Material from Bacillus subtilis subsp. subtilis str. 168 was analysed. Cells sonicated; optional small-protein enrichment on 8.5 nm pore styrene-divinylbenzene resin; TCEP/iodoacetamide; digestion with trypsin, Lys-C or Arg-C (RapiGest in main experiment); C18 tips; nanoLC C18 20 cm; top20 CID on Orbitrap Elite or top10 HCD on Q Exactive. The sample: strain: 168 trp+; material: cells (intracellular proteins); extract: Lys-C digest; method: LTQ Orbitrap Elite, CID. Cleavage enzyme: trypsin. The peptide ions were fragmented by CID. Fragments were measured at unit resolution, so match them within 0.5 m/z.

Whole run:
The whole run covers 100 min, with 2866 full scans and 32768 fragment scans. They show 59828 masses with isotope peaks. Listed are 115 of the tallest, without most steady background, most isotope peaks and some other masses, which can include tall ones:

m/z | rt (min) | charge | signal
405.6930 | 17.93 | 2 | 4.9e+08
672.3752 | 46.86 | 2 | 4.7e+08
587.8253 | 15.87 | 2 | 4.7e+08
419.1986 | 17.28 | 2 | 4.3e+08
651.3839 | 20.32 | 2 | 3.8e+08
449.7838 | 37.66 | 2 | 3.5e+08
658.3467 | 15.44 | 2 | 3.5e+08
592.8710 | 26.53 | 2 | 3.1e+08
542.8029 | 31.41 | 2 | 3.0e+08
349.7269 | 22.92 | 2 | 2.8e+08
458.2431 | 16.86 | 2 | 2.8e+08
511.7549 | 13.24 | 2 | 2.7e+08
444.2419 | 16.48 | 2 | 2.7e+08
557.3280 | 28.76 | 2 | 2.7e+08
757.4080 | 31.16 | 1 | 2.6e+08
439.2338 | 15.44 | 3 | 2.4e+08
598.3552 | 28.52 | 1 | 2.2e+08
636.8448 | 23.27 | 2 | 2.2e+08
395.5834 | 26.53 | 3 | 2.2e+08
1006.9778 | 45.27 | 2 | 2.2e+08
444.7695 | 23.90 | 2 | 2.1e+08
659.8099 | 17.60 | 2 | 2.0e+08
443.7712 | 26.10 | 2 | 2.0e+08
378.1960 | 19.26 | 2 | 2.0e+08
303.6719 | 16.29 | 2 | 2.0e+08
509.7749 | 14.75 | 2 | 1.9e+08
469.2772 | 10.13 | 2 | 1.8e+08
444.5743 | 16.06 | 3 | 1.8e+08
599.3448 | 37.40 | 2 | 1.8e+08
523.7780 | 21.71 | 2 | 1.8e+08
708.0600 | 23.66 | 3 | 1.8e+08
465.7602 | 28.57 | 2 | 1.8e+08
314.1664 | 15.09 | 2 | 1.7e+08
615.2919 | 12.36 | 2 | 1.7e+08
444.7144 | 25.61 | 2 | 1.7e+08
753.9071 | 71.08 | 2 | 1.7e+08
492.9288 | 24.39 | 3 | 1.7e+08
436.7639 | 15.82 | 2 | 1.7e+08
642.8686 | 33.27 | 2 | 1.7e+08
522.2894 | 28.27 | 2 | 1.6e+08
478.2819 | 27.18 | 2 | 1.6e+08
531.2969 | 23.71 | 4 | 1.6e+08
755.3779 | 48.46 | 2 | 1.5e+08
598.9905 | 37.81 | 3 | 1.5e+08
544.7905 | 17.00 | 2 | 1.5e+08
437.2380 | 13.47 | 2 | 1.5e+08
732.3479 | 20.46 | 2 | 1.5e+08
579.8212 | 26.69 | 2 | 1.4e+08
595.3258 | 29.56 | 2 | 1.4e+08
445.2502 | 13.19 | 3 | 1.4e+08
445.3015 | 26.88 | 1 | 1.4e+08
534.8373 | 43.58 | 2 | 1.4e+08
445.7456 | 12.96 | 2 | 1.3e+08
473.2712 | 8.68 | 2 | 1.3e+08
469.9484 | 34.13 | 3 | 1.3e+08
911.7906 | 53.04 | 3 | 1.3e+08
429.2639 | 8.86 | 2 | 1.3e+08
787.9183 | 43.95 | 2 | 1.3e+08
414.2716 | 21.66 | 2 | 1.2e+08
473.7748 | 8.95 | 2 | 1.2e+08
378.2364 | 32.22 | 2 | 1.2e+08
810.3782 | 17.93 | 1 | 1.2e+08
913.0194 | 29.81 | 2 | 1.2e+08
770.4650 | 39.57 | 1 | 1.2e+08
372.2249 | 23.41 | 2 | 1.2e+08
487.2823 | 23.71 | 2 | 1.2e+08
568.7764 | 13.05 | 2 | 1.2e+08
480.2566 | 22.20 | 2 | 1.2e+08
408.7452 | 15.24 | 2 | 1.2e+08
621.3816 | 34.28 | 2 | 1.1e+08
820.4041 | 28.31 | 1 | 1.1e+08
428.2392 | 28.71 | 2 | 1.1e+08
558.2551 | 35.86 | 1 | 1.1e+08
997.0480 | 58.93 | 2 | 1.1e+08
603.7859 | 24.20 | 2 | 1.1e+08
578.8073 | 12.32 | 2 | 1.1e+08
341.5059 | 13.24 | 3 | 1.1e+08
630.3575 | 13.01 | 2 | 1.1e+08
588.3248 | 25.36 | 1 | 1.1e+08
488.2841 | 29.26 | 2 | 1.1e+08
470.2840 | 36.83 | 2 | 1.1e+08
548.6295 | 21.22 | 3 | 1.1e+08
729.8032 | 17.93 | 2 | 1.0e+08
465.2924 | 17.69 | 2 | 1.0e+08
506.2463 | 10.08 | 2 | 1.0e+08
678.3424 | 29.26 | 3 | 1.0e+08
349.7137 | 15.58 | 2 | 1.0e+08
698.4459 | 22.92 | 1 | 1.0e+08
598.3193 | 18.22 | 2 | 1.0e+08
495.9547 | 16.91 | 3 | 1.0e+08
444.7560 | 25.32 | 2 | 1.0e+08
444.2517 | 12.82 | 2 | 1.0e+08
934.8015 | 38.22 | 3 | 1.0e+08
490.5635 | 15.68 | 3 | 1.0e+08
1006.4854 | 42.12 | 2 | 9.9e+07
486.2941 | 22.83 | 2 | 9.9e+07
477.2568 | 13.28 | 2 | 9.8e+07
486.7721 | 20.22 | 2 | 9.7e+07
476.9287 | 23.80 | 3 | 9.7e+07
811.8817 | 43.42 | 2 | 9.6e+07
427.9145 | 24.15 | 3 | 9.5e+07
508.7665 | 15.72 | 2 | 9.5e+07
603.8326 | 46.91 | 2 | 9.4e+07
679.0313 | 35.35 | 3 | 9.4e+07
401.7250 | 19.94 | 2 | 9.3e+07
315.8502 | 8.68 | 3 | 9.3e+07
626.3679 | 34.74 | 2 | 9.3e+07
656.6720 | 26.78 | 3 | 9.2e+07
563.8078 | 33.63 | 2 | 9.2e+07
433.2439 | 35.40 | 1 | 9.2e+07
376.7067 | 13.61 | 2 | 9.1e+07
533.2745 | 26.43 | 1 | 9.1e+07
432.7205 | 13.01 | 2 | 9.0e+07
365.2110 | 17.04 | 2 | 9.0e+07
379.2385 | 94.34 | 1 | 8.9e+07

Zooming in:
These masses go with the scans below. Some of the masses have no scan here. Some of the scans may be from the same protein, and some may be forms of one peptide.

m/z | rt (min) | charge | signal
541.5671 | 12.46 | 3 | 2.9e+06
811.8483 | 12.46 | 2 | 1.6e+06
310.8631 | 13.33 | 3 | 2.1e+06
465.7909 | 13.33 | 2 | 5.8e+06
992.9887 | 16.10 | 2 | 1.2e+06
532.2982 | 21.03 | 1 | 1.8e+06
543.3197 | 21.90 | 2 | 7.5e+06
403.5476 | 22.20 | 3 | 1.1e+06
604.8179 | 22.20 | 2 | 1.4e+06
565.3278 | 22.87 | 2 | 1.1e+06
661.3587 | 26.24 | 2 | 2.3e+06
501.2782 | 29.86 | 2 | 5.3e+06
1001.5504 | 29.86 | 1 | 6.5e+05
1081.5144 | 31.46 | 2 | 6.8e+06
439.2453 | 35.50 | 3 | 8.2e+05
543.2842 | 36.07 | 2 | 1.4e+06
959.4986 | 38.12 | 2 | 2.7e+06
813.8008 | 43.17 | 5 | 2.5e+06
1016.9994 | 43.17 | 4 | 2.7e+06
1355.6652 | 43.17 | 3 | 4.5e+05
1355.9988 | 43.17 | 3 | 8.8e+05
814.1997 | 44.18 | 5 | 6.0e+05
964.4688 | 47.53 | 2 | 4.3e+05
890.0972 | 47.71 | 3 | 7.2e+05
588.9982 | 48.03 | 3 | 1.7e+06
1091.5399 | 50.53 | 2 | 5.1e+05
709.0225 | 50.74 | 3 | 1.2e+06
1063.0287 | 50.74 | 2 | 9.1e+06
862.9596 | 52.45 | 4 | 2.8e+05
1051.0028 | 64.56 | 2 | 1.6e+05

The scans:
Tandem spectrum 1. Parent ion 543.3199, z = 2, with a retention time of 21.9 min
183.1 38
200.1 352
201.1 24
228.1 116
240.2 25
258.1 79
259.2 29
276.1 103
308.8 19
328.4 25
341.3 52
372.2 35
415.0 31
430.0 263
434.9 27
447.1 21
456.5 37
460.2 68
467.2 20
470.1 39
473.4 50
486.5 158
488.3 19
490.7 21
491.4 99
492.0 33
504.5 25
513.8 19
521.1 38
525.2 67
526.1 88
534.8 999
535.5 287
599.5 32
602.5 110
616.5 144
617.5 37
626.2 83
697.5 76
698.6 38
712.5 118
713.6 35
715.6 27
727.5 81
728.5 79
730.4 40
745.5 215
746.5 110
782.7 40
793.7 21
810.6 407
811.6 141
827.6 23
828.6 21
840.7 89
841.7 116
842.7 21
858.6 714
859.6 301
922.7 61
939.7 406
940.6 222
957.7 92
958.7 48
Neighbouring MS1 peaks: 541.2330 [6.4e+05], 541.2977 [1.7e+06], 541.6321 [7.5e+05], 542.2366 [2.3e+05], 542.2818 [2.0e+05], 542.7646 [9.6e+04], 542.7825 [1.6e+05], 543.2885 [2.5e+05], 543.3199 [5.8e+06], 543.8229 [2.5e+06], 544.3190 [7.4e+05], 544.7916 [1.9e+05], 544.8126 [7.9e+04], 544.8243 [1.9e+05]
Peak labels: 276.1 is y2 | 460.2 is y4 | 616.5 is y5 | 745.5 is y6 | 858.6 is y7 | 430.0 is y7 2+ | 486.5 is y8 2+ | 228.1 is b2 | 341.3 is b3 | 626.2 is b5 | 697.5 is b6 | 810.6 is b7 | 939.7 is b8 | 258.1 is y2-H2O | 599.5 is y5-NH3 | 727.5 is y6-H2O | 840.7 is y7-H2O | 841.7 is y7-NH3 | 793.7 is b7-NH3 | 922.7 is b8-NH3 | 200.1 is a2 | 534.8 is precursor-H2O 2+ | 617.5 is y5 isotope | 698.6 is b6 isotope | 746.5 is y6 isotope | 811.6 is b7 isotope | 842.7 is y7-NH3 isotope | 859.6 is y7 isotope | 940.6 is b8 isotope
Possible sequences:
* NIIERAIEK, 99%

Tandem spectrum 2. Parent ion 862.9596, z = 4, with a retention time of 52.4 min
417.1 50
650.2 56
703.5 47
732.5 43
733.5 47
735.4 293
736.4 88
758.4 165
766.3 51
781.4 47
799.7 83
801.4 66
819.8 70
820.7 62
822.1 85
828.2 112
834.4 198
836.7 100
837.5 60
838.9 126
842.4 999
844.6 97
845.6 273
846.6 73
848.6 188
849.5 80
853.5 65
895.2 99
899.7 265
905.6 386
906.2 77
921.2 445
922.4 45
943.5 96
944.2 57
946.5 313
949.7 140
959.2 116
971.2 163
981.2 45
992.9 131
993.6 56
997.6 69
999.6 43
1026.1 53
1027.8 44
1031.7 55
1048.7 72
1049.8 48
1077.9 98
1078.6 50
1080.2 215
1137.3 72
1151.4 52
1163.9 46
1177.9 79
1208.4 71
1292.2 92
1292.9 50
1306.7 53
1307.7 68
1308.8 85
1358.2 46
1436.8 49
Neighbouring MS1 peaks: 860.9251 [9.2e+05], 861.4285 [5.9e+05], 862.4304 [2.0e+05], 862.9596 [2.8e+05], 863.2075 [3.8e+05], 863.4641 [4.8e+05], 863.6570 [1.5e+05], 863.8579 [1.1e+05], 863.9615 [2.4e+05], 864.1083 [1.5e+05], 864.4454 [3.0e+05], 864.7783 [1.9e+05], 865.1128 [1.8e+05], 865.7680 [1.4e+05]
Peak labels: 735.4 is y7 | 848.6 is y8 | 949.7 is y9 | 1048.7 is y10 | 1177.9 is y11 | 845.6 is b15 2+ | 895.2 is b16 2+ | 959.2 is b17 2+ | 1080.2 is b20 2+ | 758.4 is b21 3+ | 834.4 is b23 3+ | 905.6 is b25 3+ | 1031.7 is y10-NH3 | 822.1 is y16-H2O 2+ | 736.4 is y7 isotope | 849.5 is y8 isotope | 1049.8 is y10 isotope
Possible sequences:
* RTDVLESRIYNIASAVQGGQIEVTIPEYAGAK, 90%

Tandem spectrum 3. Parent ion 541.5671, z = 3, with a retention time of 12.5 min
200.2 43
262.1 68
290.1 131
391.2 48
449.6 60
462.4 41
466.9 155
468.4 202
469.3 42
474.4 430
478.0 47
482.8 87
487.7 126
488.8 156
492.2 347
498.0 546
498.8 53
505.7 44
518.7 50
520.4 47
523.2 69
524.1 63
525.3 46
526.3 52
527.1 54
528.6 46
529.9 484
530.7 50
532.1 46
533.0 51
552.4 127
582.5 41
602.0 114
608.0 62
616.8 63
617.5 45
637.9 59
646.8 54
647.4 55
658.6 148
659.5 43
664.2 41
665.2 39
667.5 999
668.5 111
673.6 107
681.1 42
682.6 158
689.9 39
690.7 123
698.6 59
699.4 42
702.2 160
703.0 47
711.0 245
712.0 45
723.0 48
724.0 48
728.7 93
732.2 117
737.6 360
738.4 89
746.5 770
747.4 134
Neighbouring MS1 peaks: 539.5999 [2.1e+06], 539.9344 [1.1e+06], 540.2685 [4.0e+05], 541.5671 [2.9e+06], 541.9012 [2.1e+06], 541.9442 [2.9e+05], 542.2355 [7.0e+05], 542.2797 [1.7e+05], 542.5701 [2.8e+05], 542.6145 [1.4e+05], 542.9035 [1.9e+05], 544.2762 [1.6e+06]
Peak labels: 466.9 is y9 2+ | 552.4 is y11 2+ | 667.5 is y13 2+ | 732.2 is y14 2+ | 290.1 is b2 | 391.2 is b3 | 682.6 is b12 2+ | 711.0 is b13 2+ | 474.4 is b13 3+ | 746.5 is b14 2+ | 498.0 is b14 3+ | 262.1 is a2
Possible sequences:
* C(cam)ETEGNPHTHEAGAL, 99%

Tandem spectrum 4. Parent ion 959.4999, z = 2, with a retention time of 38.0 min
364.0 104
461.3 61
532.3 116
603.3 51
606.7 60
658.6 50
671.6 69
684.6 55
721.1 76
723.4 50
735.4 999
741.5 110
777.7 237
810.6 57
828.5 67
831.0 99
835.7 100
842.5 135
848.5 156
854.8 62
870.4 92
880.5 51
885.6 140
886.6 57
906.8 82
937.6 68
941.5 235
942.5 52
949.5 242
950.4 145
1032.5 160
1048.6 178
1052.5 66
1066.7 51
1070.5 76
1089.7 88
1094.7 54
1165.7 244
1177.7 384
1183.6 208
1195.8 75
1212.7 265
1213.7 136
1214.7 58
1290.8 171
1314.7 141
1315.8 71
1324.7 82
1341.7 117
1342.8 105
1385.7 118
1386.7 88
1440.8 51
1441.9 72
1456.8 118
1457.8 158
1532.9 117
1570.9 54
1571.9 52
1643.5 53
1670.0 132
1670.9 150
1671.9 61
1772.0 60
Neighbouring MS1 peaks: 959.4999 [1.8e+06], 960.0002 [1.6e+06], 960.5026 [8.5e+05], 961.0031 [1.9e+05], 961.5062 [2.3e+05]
Against scan 2, this peptide measures about 1530.82 Da lighter. Shared peaks include that scan's y7, y8, y9, y10 and y11.
Peak labels: 735.4 is y7 | 848.5 is y8 | 949.5 is y9 | 1048.6 is y10 | 1177.7 is y11 | 1290.8 is y12 | 1532.9 is y15 | 831.0 is y16 2+ | 880.5 is y17 2+ | 741.5 is b8 | 870.4 is b9 | 1070.5 is b11 | 1183.6 is b12 | 1772.0 is b18 | 1457.8 is y14-H2O | 723.4 is b8-H2O | 1052.5 is b11-H2O | 1165.7 is b12-H2O | 941.5 is a10 | 950.4 is y9 isotope
Possible sequences:
* SAVQGGQIEVTIPEYAGAK, 99%

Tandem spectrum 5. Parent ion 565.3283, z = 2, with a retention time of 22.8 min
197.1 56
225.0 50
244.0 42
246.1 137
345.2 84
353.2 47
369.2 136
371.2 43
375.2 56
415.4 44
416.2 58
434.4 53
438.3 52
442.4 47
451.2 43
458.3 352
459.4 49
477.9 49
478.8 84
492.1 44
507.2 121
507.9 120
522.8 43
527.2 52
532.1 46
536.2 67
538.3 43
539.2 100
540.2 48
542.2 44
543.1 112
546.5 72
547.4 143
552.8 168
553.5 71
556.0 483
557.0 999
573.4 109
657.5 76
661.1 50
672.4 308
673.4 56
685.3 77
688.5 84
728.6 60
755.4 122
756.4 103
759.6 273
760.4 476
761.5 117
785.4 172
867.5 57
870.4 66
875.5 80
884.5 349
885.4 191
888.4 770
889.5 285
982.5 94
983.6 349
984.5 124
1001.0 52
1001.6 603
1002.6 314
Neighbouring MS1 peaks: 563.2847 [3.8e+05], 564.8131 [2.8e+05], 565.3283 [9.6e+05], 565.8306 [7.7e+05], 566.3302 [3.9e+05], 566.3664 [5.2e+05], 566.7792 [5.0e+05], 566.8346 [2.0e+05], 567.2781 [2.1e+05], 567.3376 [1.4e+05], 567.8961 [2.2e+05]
Peak labels: 246.1 is y2 | 345.2 is y3 | 458.3 is y4 | 573.4 is y5 | 688.5 is y6 | 759.6 is y7 | 888.4 is y8 | 1001.6 is y9 | 371.2 is b3 | 442.4 is b4 | 672.4 is b6 | 785.4 is b7 | 884.5 is b8 | 983.6 is b9 | 870.4 is y8-H2O | 353.2 is b3-H2O | 539.2 is b5-H2O | 867.5 is b8-NH3 | 556.0 is precursor-H2O 2+ | 459.4 is y4 isotope | 673.4 is b6 isotope | 885.4 is b8 isotope | 889.5 is y8 isotope | 1002.6 is y9 isotope
Possible sequences:
* KLEADDIVVK, 99%

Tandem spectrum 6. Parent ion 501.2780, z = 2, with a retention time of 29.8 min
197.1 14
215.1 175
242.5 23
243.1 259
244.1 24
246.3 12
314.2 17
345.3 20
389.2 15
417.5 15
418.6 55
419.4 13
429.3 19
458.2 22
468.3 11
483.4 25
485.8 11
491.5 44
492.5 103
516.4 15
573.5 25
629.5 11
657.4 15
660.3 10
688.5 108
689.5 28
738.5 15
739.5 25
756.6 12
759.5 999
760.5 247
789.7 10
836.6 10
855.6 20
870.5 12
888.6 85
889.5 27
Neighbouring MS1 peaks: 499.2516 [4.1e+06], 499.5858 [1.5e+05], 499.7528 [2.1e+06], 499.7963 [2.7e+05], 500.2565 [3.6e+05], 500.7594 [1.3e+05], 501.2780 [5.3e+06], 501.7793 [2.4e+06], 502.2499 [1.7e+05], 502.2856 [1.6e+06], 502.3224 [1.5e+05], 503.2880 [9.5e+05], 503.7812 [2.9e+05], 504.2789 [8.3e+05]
Compared with scan 5, this peptide measures about 128.10 Da lighter. The peaks in common include that scan's y2, y3, y5, y6, y7 and y8. Moved by the same mass: that scan's b3 to 243.1 (b2 here), b7 to 657.4 (b6 here), b9 to 855.6 (b8 here).
Peak labels: 246.3 is y2 | 345.3 is y3 | 573.5 is y5 | 688.5 is y6 | 759.5 is y7 | 888.6 is y8 | 243.1 is b2 | 429.3 is b4 | 657.4 is b6 | 855.6 is b8 | 739.5 is b7-NH3 | 215.1 is a2 | 492.5 is precursor-H2O 2+ | 689.5 is y6 isotope | 760.5 is y7 isotope | 889.5 is y8 isotope
Possible sequences:
* LEADDIVVK, 99%

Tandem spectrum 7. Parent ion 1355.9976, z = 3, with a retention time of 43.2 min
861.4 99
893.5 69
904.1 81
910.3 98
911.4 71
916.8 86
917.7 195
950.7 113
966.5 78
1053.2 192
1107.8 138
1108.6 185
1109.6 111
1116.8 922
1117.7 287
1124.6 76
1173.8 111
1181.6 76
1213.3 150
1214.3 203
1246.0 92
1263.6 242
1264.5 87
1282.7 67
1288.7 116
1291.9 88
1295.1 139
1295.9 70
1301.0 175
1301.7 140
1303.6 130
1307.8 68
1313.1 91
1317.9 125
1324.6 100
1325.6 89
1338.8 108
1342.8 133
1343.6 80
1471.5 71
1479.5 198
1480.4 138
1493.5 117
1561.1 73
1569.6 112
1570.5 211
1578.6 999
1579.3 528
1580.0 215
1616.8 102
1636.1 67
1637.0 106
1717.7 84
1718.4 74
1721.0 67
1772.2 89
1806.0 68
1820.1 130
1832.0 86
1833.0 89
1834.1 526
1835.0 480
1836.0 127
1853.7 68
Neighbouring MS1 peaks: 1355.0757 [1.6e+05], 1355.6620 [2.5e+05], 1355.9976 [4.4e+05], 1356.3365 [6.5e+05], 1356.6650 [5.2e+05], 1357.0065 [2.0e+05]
Peak labels: 950.7 is y10 | 1108.6 is y12 | 1342.8 is y14 | 1616.8 is y17 | 966.5 is y20 2+ | 1116.8 is y23 2+ | 1173.8 is y24 2+ | 1820.1 is y35 2+ | 910.3 is b8 | 1181.6 is b11 | 1721.0 is b15 | 1834.1 is b16 | 1282.7 is b24 2+ | 1772.2 is b35 2+ | 1853.7 is b36 2+ | 1806.0 is a16 | 1578.6 is y31 2+ or b30-H2O 2+ | 911.4 is b8 isotope | 1109.6 is y12 isotope | 1343.6 is y14 isotope | 1835.0 is b16 isotope
Possible sequences:
* LANEGFYDGLTFHRVIPGFVSQ(deam)GGC(cam)PHGTGTGGPGYTIK, 60%
* LANEGFYDGLTFHRVIPGFVSQGGC(cam)PHGTGTGGPGYTIK as its M+1 isotope, 30%
* anything else, 10%
A deamidated peptide is hard to tell from a heavier isotope of the unmodified one.

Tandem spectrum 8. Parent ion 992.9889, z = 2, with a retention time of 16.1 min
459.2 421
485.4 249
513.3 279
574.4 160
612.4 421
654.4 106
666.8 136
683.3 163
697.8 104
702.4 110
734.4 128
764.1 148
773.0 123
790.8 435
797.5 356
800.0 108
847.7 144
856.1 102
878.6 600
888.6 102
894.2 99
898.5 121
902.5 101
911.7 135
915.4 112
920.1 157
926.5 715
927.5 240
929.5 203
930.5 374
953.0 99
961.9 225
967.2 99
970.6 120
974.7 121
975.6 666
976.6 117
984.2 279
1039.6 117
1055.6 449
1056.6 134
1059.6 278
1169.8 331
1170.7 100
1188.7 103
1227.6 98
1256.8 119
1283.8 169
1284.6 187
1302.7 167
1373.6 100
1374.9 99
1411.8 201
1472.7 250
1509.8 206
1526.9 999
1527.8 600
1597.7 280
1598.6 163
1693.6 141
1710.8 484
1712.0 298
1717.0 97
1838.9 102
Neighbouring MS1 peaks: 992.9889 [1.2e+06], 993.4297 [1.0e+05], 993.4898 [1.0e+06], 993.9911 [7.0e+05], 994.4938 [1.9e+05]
Peak labels: 459.2 is y4 | 574.4 is y5 | 702.4 is y6 | 930.5 is y8 | 1059.6 is y9 | 1188.7 is y10 | 1302.7 is y11 | 1373.6 is y12 | 1472.7 is y13 | 513.3 is b4 | 612.4 is b5 | 683.3 is b6 | 797.5 is b7 | 926.5 is b8 | 1055.6 is b9 | 1169.8 is b10 | 1283.8 is b11 | 1411.8 is b12 | 1526.9 is b13 | 764.1 is b13 2+ | 1597.7 is b14 | 1710.8 is b15 | 856.1 is b15 2+ | 1838.9 is b16 | 920.1 is b16 2+ | 1284.6 is y11-H2O | 1509.8 is b13-NH3 | 485.4 is a4 | 898.5 is a8 | 984.2 is precursor-H2O 2+ | 927.5 is b8 isotope | 1056.6 is b9 isotope | 1170.7 is b10 isotope | 1527.8 is b13 isotope | 1598.6 is b14 isotope
Possible sequences:
* IRNEVANEENNQDALQK, 99%

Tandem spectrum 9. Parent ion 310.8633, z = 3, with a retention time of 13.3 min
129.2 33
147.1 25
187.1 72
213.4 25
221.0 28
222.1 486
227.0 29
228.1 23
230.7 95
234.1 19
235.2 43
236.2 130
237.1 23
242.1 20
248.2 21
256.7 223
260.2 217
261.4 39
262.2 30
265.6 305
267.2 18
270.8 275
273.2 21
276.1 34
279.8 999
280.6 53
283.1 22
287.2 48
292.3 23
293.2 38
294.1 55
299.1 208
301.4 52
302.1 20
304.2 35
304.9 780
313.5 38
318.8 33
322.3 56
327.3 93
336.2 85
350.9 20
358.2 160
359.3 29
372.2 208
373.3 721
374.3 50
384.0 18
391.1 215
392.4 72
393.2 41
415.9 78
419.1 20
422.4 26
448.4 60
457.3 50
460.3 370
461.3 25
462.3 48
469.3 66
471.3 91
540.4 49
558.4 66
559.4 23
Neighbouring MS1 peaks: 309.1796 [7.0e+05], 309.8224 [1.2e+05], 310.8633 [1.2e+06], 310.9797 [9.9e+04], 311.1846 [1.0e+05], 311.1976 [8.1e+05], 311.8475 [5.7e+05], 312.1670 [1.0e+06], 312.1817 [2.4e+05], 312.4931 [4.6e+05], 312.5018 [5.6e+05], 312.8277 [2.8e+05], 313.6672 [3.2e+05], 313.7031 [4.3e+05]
Peak labels: 147.1 is y1 | 260.2 is y2 | 373.3 is y3 | 460.3 is y4 | 230.7 is y4 2+ | 287.2 is y5 2+ | 358.2 is b3 | 471.3 is b4 | 236.2 is b4 2+ | 558.4 is b5 | 279.8 is b5 2+ | 336.2 is b6 2+ | 270.8 is b5-H2O 2+ | 327.3 is b6-H2O 2+ | 304.9 is precursor-H2O 3+ | 359.3 is b3 isotope | 374.3 is y3 isotope | 461.3 is y4 isotope | 559.4 is b5 isotope
Possible sequences:
* SRNLSIIK, 99%

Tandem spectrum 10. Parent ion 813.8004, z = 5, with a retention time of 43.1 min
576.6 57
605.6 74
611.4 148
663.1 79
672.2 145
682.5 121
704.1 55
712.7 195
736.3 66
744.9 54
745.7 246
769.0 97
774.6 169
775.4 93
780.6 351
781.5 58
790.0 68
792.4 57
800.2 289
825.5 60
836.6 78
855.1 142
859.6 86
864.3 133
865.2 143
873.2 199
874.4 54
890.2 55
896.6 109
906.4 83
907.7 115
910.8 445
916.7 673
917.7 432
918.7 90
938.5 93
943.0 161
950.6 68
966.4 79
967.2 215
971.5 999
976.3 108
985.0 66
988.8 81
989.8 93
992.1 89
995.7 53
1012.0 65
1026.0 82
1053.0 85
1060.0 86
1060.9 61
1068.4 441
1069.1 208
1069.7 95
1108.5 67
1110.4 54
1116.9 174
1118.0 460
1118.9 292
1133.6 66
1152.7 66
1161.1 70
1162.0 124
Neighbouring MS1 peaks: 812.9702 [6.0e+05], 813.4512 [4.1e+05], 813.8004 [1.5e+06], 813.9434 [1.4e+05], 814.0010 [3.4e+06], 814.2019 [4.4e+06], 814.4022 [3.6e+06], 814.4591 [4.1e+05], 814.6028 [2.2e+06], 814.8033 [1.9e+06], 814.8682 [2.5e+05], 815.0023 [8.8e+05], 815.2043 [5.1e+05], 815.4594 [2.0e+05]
Peak labels: 792.4 is y8 | 950.6 is y10 | 780.6 is y16 2+ | 916.7 is y19 2+ | 967.2 is b9 | 1118.0 is b20 2+ | 745.7 is b20 3+ | 1161.1 is b21 2+ | 712.7 is y22 3+ or b19 3+ | 1068.4 is y22 2+ or b19 2+
Possible sequences:
* LANEGFYDGLTFHRVIPGFVSQGGC(cam)PHGTGTGGPGYTIK, 90%

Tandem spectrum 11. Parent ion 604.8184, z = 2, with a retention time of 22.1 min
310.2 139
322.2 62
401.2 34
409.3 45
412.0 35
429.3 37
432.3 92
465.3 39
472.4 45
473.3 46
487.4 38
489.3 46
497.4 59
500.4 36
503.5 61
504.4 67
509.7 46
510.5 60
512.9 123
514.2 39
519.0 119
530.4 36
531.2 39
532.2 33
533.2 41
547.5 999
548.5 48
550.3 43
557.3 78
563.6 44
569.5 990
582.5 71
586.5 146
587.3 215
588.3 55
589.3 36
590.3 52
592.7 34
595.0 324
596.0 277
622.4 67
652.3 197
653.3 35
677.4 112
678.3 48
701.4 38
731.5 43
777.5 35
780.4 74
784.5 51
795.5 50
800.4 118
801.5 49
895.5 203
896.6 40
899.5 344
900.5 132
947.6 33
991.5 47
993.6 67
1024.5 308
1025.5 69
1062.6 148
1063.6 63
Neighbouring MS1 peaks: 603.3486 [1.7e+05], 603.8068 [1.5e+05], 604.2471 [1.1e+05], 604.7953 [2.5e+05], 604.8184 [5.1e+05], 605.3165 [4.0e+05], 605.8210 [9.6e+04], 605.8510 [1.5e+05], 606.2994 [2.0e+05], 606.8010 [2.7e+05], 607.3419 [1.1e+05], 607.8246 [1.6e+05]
Peak labels: 310.2 is y2 | 409.3 is y3 | 622.4 is y5 | 547.5 is y9 2+ | 472.4 is b4 | 587.3 is b5 | 701.4 is b6 | 800.4 is b7 | 899.5 is b8 | 1062.6 is b9 | 588.3 is b5 isotope | 801.5 is b7 isotope | 900.5 is b8 isotope | 1063.6 is b9 isotope
Possible sequences:
* DSRLDNVVYK, 99%

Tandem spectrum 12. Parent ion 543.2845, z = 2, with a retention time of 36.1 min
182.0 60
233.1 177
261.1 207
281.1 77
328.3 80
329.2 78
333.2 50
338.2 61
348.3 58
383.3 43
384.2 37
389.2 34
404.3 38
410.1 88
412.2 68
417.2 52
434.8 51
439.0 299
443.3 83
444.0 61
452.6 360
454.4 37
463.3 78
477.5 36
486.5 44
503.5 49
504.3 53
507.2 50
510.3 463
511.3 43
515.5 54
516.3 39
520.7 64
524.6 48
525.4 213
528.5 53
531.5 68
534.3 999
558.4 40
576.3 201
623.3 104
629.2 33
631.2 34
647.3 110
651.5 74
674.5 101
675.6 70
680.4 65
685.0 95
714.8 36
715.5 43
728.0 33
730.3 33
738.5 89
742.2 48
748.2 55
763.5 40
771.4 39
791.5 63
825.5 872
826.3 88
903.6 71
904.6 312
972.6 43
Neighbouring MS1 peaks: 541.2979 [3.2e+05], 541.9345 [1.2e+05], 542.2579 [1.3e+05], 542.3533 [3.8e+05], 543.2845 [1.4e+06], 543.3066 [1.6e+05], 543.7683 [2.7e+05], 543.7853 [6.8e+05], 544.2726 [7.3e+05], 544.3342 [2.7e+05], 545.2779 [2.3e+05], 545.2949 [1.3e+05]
Peak labels: 182.0 is y1 | 338.2 is y2 | 510.3 is y4 | 623.3 is y5 | 738.5 is y6 | 825.5 is y7 | 261.1 is b2 | 348.3 is b3 | 463.3 is b4 | 576.3 is b5 | 647.3 is b6 | 904.6 is b8 | 452.6 is b8 2+ | 558.4 is b5-H2O | 730.3 is b7-H2O | 233.1 is a2 | 534.3 is precursor-H2O 2+ | 511.3 is y4 isotope | 826.3 is y7 isotope
Possible sequences:
* LFSDIATRY, 99%

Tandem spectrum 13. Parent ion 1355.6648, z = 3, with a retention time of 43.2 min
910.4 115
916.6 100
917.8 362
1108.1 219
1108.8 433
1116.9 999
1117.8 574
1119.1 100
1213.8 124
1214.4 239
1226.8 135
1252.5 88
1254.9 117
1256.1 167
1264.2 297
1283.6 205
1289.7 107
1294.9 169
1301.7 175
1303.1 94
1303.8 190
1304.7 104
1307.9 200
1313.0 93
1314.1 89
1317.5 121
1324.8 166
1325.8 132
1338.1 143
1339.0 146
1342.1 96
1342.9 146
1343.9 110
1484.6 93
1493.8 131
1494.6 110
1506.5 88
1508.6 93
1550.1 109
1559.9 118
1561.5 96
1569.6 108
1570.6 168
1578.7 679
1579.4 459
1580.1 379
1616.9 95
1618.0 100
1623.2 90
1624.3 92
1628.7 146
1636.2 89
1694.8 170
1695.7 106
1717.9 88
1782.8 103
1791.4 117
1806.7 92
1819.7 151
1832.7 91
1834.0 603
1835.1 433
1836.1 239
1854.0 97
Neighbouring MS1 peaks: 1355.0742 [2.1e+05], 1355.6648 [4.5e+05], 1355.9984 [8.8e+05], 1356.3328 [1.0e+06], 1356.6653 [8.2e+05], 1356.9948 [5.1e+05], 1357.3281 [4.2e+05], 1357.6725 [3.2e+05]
Peak labels: 1559.9 is y16 | 1616.9 is y17 | 916.6 is y19 2+ | 1116.9 is y23 2+ | 1550.1 is y30 2+ | 1578.7 is y31 2+ | 1636.2 is y32 2+ | 1819.7 is y35 2+ | 910.4 is b8 | 1834.0 is b16 | 917.8 is b16 2+ | 1108.8 is y12 or b20-H2O 2+ | 1618.0 is y17 isotope | 1835.1 is b16 isotope
Possible sequences:
* LANEGFYDGLTFHRVIPGFVSQGGC(cam)PHGTGTGGPGYTIK, 90%

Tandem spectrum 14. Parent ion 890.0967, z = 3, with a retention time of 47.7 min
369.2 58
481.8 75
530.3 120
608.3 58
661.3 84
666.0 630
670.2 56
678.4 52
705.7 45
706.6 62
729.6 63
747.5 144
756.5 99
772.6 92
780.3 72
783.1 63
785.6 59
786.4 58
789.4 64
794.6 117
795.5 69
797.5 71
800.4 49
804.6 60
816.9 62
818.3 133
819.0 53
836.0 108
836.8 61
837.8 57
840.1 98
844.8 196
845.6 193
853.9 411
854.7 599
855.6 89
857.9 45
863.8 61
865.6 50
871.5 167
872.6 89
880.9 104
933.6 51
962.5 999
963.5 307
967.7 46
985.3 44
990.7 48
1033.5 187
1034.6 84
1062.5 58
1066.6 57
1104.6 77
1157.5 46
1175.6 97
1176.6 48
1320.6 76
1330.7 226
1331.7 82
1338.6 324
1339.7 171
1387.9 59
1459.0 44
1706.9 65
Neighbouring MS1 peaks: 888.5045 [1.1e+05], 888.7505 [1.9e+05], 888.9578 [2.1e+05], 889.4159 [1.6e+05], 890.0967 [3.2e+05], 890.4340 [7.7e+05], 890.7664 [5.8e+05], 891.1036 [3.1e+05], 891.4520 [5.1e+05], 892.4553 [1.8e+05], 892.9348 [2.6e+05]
Peak labels: 608.3 is y5 | 865.6 is y8 | 962.5 is y9 | 481.8 is y9 2+ | 1033.5 is y10 | 1104.6 is y11 | 1330.7 is y13 | 666.0 is y13 2+ | 747.5 is y14 2+ | 786.4 is b7 | 1062.5 is b9 | 1175.6 is b10 | 1338.6 is b11 | 783.1 is b13 2+ | 818.3 is b14 2+ | 1706.9 is b15 | 853.9 is b15 2+ | 1066.6 is b20 2+ | 1157.5 is b10-H2O | 1320.6 is b11-H2O | 844.8 is b15-H2O 2+ | 963.5 is y9 isotope | 1034.6 is y10 isotope | 1176.6 is b10 isotope | 1331.7 is y13 isotope | 1339.7 is b11 isotope
Possible sequences:
* EDGNKIEFELYPEAAPGTVANFEK, 90%

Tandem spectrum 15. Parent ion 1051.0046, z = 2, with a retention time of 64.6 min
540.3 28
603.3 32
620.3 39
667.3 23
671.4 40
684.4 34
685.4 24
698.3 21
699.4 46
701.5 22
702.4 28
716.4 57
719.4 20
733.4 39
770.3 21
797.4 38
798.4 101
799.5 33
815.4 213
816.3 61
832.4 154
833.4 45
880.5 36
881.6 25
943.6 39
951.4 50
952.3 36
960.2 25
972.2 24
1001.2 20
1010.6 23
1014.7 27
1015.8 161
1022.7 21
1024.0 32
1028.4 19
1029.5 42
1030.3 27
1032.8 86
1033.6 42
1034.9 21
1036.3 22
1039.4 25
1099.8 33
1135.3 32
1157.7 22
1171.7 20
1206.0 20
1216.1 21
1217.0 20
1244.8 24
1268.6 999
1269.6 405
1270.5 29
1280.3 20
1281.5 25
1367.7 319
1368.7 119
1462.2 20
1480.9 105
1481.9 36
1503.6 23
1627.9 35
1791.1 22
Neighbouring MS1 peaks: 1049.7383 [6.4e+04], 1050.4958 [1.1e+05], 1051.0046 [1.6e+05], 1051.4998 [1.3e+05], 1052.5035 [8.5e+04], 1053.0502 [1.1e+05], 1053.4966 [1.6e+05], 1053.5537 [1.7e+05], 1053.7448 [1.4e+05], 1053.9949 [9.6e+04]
Peak labels: 698.3 is y6 | 943.6 is y8 | 1171.7 is y10 | 1268.6 is y11 | 1367.7 is y12 | 684.4 is y12 2+ | 1480.9 is y13 | 1627.9 is y14 | 620.3 is b5 | 733.4 is b6 | 832.4 is b7 | 1157.7 is b10 | 1039.4 is y9-NH3 | 603.3 is b5-NH3 | 716.4 is b6-NH3 | 815.4 is b7-NH3 | 816.3 is b7-NH3 isotope | 833.4 is b7 isotope | 1269.6 is y11 isotope | 1368.7 is y12 isotope | 1481.9 is y13 isotope
Possible sequences:
* MNLNFIVPDINMTFGDMK as its M+1 isotope, 90%

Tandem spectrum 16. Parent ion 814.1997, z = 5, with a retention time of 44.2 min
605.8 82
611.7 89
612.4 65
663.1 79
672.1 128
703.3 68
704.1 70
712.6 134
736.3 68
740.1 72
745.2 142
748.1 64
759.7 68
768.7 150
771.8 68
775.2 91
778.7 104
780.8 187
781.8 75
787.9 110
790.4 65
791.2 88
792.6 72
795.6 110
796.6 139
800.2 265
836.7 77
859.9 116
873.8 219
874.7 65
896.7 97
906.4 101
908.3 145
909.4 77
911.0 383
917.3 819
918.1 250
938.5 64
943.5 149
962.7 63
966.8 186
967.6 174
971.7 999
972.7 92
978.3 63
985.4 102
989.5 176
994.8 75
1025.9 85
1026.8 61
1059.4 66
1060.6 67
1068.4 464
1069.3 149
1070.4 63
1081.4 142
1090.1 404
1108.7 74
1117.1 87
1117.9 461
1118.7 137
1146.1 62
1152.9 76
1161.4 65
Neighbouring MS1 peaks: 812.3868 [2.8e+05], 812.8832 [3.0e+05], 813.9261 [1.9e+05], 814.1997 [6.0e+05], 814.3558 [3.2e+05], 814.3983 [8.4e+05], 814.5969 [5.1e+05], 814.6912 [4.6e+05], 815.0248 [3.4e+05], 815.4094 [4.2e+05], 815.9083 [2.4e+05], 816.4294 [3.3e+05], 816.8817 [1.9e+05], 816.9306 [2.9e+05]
Peak labels: 1081.4 is b10 | 1117.9 is b20 2+ | 1068.4 is b19 2+ or y22 2+
Possible sequences:
* LAN(deam)EGFYDGLTFHRVIPGFVSQGGC(cam)PHGTGTGGPGYTIK as its M+1 isotope, 50%
* LAN(deam)EGFYDGLTFHRVIPGFVSQ(deam)GGC(cam)PHGTGTGGPGYTIK, 10%
* LANEGFYDGLTFHRVIPGFVSQ(deam)GGC(cam)PHGTGTGGPGYTIK as its M+1 isotope, 10%
* anything else, 30%
A deamidated peptide is hard to tell from a heavier isotope of the unmodified one.

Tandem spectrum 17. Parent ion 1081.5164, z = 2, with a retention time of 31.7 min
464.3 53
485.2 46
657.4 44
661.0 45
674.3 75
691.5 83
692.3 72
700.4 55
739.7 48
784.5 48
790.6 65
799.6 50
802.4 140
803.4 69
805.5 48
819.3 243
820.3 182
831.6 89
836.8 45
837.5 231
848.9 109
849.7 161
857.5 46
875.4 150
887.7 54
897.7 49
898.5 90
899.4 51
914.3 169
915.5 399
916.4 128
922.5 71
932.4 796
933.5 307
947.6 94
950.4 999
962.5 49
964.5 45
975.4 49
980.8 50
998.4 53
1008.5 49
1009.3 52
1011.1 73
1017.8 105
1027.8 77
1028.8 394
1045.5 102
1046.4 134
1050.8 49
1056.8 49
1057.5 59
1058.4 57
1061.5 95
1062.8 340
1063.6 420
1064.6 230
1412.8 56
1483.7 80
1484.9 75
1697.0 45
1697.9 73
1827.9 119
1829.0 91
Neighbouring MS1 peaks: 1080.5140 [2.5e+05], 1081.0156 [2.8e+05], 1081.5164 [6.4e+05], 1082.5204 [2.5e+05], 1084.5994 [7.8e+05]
Peak labels: 464.3 is y3 | 1061.5 is b10 | 1412.8 is b13 | 1483.7 is b14 | 1697.0 is b16 | 848.9 is b16 2+ | 1827.9 is b17 | 914.3 is b17 2+ | 1484.9 is b14 isotope | 1829.0 is b17 isotope
Possible sequences:
* ISAMATSQRDSTYANVMWK as its M+2 isotope, 55%
* anything else, 45%

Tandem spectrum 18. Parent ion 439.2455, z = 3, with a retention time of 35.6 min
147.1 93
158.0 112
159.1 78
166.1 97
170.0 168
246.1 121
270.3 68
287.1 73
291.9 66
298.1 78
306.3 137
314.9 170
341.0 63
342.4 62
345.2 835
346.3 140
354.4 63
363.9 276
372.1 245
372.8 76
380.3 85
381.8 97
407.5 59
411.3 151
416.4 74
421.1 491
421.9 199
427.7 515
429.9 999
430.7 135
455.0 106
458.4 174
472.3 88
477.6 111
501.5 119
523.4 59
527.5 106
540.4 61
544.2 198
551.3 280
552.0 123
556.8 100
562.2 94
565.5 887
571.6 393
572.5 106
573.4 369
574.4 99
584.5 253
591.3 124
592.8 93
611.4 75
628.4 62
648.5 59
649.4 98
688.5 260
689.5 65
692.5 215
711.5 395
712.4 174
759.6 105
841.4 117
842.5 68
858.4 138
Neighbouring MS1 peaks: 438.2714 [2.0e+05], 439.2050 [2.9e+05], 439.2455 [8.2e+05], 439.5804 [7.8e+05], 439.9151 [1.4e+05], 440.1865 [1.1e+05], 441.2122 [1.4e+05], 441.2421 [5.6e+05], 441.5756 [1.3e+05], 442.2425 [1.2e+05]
Compared with scan 5, this peptide measures about 186.07 Da heavier. The peaks in common include scan 5's y2, y3, y4, y5, y6 and y7. Shifted by that mass: that scan's b4 to 628.4 (b5 here), b6 to 858.4 (b7 here).
Peak labels: 147.1 is y1 | 246.1 is y2 | 345.2 is y3 | 458.4 is y4 | 573.4 is y5 | 688.5 is y6 | 759.6 is y7 | 380.3 is y7 2+ | 501.5 is y9 2+ | 565.5 is y10 2+ | 628.4 is b5 | 314.9 is b5 2+ | 858.4 is b7 | 429.9 is b7 2+ | 298.1 is b2-NH3 | 411.3 is b3-NH3 | 540.4 is b4-NH3 | 611.4 is b5-NH3 | 574.4 is y5 isotope | 689.5 is y6 isotope
Possible sequences:
* WKLEADDIVVK, 99%

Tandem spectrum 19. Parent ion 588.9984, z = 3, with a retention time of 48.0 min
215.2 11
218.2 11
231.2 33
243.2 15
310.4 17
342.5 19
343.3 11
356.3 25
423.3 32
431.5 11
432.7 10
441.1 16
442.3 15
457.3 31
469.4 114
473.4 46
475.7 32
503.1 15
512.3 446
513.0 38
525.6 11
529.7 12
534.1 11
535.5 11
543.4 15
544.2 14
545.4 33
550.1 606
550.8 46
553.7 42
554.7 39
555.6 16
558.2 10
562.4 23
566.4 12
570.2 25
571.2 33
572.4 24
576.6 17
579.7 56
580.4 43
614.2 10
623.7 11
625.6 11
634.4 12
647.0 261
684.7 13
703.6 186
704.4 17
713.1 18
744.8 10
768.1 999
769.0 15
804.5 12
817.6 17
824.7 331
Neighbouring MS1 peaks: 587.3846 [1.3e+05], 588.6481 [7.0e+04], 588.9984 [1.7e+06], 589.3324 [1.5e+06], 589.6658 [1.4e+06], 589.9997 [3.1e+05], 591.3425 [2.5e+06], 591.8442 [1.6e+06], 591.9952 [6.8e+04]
Peak labels: 231.2 is y2 | 473.4 is y4 | 580.4 is b5 | 647.0 is b13 2+ | 703.6 is b14 2+ | 469.4 is b14 3+ | 768.1 is b15 2+ | 512.3 is b15 3+ | 824.7 is b16 2+ | 550.1 is b16 3+ | 562.4 is b5-H2O
Possible sequences:
* LGPRRGDGAPMAIIELV, 70%
* anything else, 30%

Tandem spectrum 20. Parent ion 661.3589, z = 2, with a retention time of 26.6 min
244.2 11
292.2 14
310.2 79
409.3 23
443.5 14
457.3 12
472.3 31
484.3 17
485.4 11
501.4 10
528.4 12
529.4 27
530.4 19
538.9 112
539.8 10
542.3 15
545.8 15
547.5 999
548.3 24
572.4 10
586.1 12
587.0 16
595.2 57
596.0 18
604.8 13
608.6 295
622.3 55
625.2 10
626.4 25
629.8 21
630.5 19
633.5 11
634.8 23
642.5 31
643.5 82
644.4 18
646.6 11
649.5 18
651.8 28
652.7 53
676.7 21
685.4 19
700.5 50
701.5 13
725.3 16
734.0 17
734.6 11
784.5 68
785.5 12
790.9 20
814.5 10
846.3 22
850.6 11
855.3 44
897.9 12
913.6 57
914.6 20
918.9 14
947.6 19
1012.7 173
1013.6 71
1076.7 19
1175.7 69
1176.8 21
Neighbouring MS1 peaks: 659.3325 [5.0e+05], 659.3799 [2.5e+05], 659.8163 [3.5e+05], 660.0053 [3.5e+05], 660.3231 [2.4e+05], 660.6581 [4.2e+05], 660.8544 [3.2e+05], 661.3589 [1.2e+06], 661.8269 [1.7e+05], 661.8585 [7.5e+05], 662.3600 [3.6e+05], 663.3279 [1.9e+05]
Compared with scan 11, this peptide measures about 113.08 Da heavier. The peaks in common include that scan's y2, y3, y5 and y9 2+. Shifted by that mass: scan 11's b5 to 700.5 (b6 here), b7 to 913.6 (b8 here), b8 to 1012.7 (b9 here), b9 to 1175.7 (b10 here).
Peak labels: 310.2 is y2 | 409.3 is y3 | 622.3 is y5 | 547.5 is y9 2+ | 472.3 is b4 | 700.5 is b6 | 913.6 is b8 | 1012.7 is b9 | 1175.7 is b10 | 652.7 is precursor-H2O 2+ | 701.5 is b6 isotope | 914.6 is b8 isotope | 1013.6 is b9 isotope | 1176.8 is b10 isotope
Possible sequences:
* LDSRLDNVVYK, 99%

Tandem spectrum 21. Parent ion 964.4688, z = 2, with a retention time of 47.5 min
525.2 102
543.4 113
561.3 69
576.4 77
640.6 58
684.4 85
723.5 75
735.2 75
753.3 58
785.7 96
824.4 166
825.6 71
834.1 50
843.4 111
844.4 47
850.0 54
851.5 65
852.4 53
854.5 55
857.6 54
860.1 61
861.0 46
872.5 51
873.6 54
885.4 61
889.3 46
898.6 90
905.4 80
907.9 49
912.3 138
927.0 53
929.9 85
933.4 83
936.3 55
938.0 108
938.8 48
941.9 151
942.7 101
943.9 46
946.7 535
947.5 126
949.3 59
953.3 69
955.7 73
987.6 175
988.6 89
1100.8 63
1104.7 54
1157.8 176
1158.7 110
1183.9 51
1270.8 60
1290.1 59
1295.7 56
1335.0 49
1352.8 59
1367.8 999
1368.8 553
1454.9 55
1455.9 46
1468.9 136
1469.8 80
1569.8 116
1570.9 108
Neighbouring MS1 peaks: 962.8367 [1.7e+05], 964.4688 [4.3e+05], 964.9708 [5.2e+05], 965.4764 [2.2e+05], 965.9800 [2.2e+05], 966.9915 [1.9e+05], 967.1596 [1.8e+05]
Peak labels: 576.4 is y5 | 723.5 is y6 | 824.4 is y7 | 987.6 is y8 | 1100.8 is y9 | 1157.8 is y10 | 1270.8 is y11 | 1367.8 is y12 | 684.4 is y12 2+ | 1468.9 is y13 | 735.2 is y13 2+ | 1569.8 is y14 | 785.7 is y14 2+ | 561.3 is b6 | 1104.7 is b11 | 1352.8 is b13 | 543.4 is b6-H2O | 955.7 is precursor-H2O 2+ | 825.6 is y7 isotope | 988.6 is y8 isotope | 1158.7 is y10 isotope | 1368.8 is y12 isotope | 1469.8 is y13 isotope | 1570.9 is y14 isotope
Possible sequences:
* GSDVTTPLGLYTFGNEEK, 99%

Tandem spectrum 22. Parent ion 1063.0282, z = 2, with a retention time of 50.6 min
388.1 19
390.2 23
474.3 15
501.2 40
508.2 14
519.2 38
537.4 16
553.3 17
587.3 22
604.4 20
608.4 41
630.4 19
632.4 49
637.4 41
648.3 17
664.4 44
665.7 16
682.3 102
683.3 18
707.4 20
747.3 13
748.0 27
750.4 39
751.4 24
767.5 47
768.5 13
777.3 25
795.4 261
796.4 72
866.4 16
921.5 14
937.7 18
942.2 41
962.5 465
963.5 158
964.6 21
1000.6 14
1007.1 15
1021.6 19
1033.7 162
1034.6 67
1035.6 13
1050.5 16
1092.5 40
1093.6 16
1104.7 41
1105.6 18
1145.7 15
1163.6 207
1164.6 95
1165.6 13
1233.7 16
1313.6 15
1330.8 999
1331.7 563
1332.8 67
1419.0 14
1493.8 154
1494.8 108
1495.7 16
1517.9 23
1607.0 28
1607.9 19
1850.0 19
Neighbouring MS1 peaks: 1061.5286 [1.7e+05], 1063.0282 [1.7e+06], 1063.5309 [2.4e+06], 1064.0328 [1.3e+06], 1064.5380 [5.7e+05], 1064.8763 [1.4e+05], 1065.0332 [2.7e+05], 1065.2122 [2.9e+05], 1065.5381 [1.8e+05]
Relative to scan 14, this peptide measures about 543.23 Da lighter. Recurring here: that scan's y5, y9, y10, y11 and y13. Shifted by that mass: that scan's b10 to 632.4 (b5 here), b11 to 795.4 (b6 here), b15 to 1163.6 (b10 here).
Peak labels: 608.4 is y5 | 707.4 is y6 | 962.5 is y9 | 1033.7 is y10 | 1104.7 is y11 | 1330.8 is y13 | 1493.8 is y14 | 1607.0 is y15 | 942.2 is y17 2+ | 390.2 is b3 | 632.4 is b5 | 795.4 is b6 | 1021.6 is b8 | 1092.5 is b9 | 1163.6 is b10 | 1517.9 is b14 | 1850.0 is b17 | 501.2 is b4-H2O | 777.3 is b6-H2O | 767.5 is a6 | 796.4 is b6 isotope | 963.5 is y9 isotope | 1034.6 is y10 isotope | 1093.6 is b9 isotope | 1105.6 is y11 isotope | 1164.6 is b10 isotope | 1331.7 is y13 isotope | 1494.8 is y14 isotope | 1607.9 is y15 isotope
Possible sequences:
* IEFELYPEAAPGTVANFEK, 99%

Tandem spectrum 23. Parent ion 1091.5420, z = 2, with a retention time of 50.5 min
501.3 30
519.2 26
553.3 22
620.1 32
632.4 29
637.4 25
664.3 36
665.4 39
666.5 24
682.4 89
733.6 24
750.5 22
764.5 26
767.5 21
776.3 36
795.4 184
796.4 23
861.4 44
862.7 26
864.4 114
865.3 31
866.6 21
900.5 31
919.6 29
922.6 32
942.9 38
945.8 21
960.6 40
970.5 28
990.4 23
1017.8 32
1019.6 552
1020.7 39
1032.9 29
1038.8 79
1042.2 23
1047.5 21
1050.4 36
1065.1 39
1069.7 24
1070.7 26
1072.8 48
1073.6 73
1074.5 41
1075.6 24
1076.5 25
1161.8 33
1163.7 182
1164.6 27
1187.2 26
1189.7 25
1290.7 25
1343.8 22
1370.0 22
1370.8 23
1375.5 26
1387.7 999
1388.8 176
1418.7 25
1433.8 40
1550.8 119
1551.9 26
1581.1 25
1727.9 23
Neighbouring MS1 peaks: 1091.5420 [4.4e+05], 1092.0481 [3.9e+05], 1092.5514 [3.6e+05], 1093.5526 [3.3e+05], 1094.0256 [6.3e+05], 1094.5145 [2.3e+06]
Relative to scan 22, the neutral mass is about 57.03 Da heavier. Shared peaks include that scan's b5, b6 and b10. Moved by the same mass: scan 22's y5 to 665.4, y6 to 764.5, y9 to 1019.6, y11 to 1161.8, y13 to 1387.7.
Peak labels: 665.4 is y5 | 764.5 is y6 | 922.6 is y8 | 1019.6 is y9 | 1161.8 is y11 | 1290.7 is y12 | 1387.7 is y13 | 1550.8 is y14 | 970.5 is y17 2+ | 519.2 is b4 | 632.4 is b5 | 795.4 is b6 | 1163.7 is b10 | 1418.7 is b13 | 1073.6 is y10-NH3 | 1370.8 is y13-NH3 | 501.3 is b4-H2O | 767.5 is a6 | 864.4 is a7 | 796.4 is b6 isotope | 1020.7 is y9 isotope | 1074.5 is y10-NH3 isotope | 1164.6 is b10 isotope | 1388.8 is y13 isotope | 1551.9 is y14 isotope
Possible sequences:
* IEFELYPEAAPGTVANFE(cam)K, 65%
* anything else, 35%

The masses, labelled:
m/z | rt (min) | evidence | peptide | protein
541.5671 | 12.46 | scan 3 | C(cam)ETEGNPHTHEAGAL | ppiB
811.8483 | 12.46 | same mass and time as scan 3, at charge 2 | C(cam)ETEGNPHTHEAGAL | ppiB
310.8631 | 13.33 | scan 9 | SRNLSIIK | rpsD
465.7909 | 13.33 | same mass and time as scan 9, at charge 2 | SRNLSIIK | rpsD
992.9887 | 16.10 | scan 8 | IRNEVANEENNQDALQK | rplQ
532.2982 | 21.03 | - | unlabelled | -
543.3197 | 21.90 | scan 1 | NIIERAIEK | yeeI
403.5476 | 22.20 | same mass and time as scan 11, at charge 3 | DSRLDNVVYK | rpsD
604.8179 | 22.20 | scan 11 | DSRLDNVVYK | rpsD
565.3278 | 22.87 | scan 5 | KLEADDIVVK | ydcP
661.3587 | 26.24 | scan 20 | LDSRLDNVVYK | rpsD
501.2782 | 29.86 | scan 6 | LEADDIVVK | ydcP
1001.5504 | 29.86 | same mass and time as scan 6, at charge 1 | LEADDIVVK | ydcP
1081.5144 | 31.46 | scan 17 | ISAMATSQRDSTYANVMWK as its M+2 isotope (uncertain) | ydcP, if the peptide is right
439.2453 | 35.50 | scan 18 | WKLEADDIVVK | ydcP
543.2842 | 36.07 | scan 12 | LFSDIATRY | rplQ
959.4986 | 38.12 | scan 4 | SAVQGGQIEVTIPEYAGAK | ydcP
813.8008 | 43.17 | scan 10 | LANEGFYDGLTFHRVIPGFVSQGGC(cam)PHGTGTGGPGYTIK | ppiB
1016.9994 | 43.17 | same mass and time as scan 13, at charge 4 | LANEGFYDGLTFHRVIPGFVSQGGC(cam)PHGTGTGGPGYTIK | ppiB
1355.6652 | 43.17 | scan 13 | LANEGFYDGLTFHRVIPGFVSQGGC(cam)PHGTGTGGPGYTIK | ppiB
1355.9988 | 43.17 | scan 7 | LANEGFYDGLTFHRVIPGFVSQ(deam)GGC(cam)PHGTGTGGPGYTIK (uncertain) | ppiB
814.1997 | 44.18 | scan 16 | LAN(deam)EGFYDGLTFHRVIPGFVSQGGC(cam)PHGTGTGGPGYTIK as its M+1 isotope (uncertain) | ppiB, if the peptide is right
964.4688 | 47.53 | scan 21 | GSDVTTPLGLYTFGNEEK | swrC
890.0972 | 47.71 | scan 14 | EDGNKIEFELYPEAAPGTVANFEK | ppiB
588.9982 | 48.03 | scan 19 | LGPRRGDGAPMAIIELV (uncertain) | rplQ, if the peptide is right
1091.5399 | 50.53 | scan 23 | IEFELYPEAAPGTVANFE(cam)K (uncertain) | ppiB, if the peptide is right
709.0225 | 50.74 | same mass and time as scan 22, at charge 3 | IEFELYPEAAPGTVANFEK | ppiB
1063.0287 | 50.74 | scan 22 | IEFELYPEAAPGTVANFEK | ppiB
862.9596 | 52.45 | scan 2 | RTDVLESRIYNIASAVQGGQIEVTIPEYAGAK | ydcP
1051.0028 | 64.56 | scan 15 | MNLNFIVPDINMTFGDMK as its M+1 isotope | ydcP

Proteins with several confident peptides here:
- Scans 2, 4, 5, 6, 15 and 18: 6 peptides of Putative uncharacterized protein YdcP (ydcP, P96633). These scans cover residues 1-18, 36-67 and 99-109 of its 126 residues. Scan 17 may belong here too.
- Scans 3, 7, 10, 13, 14 and 22: 4 peptides of Peptidyl-prolyl cis-trans isomerase B (ppiB, P35137). These scans cover residues 9-86 of its 143 residues. Scans 16 and 23 may belong here too.
- Scans 8 and 12: 2 peptides of Large ribosomal subunit protein bL17 (rplQ, P20277). These scans cover residues 66-91 of its 120 residues. Scan 19 may belong here too.
- Scans 9, 11 and 20: 3 peptides of Small ribosomal subunit protein uS4 (rpsD, P21466). These scans cover residues 90-100 and 145-152 of its 200 residues.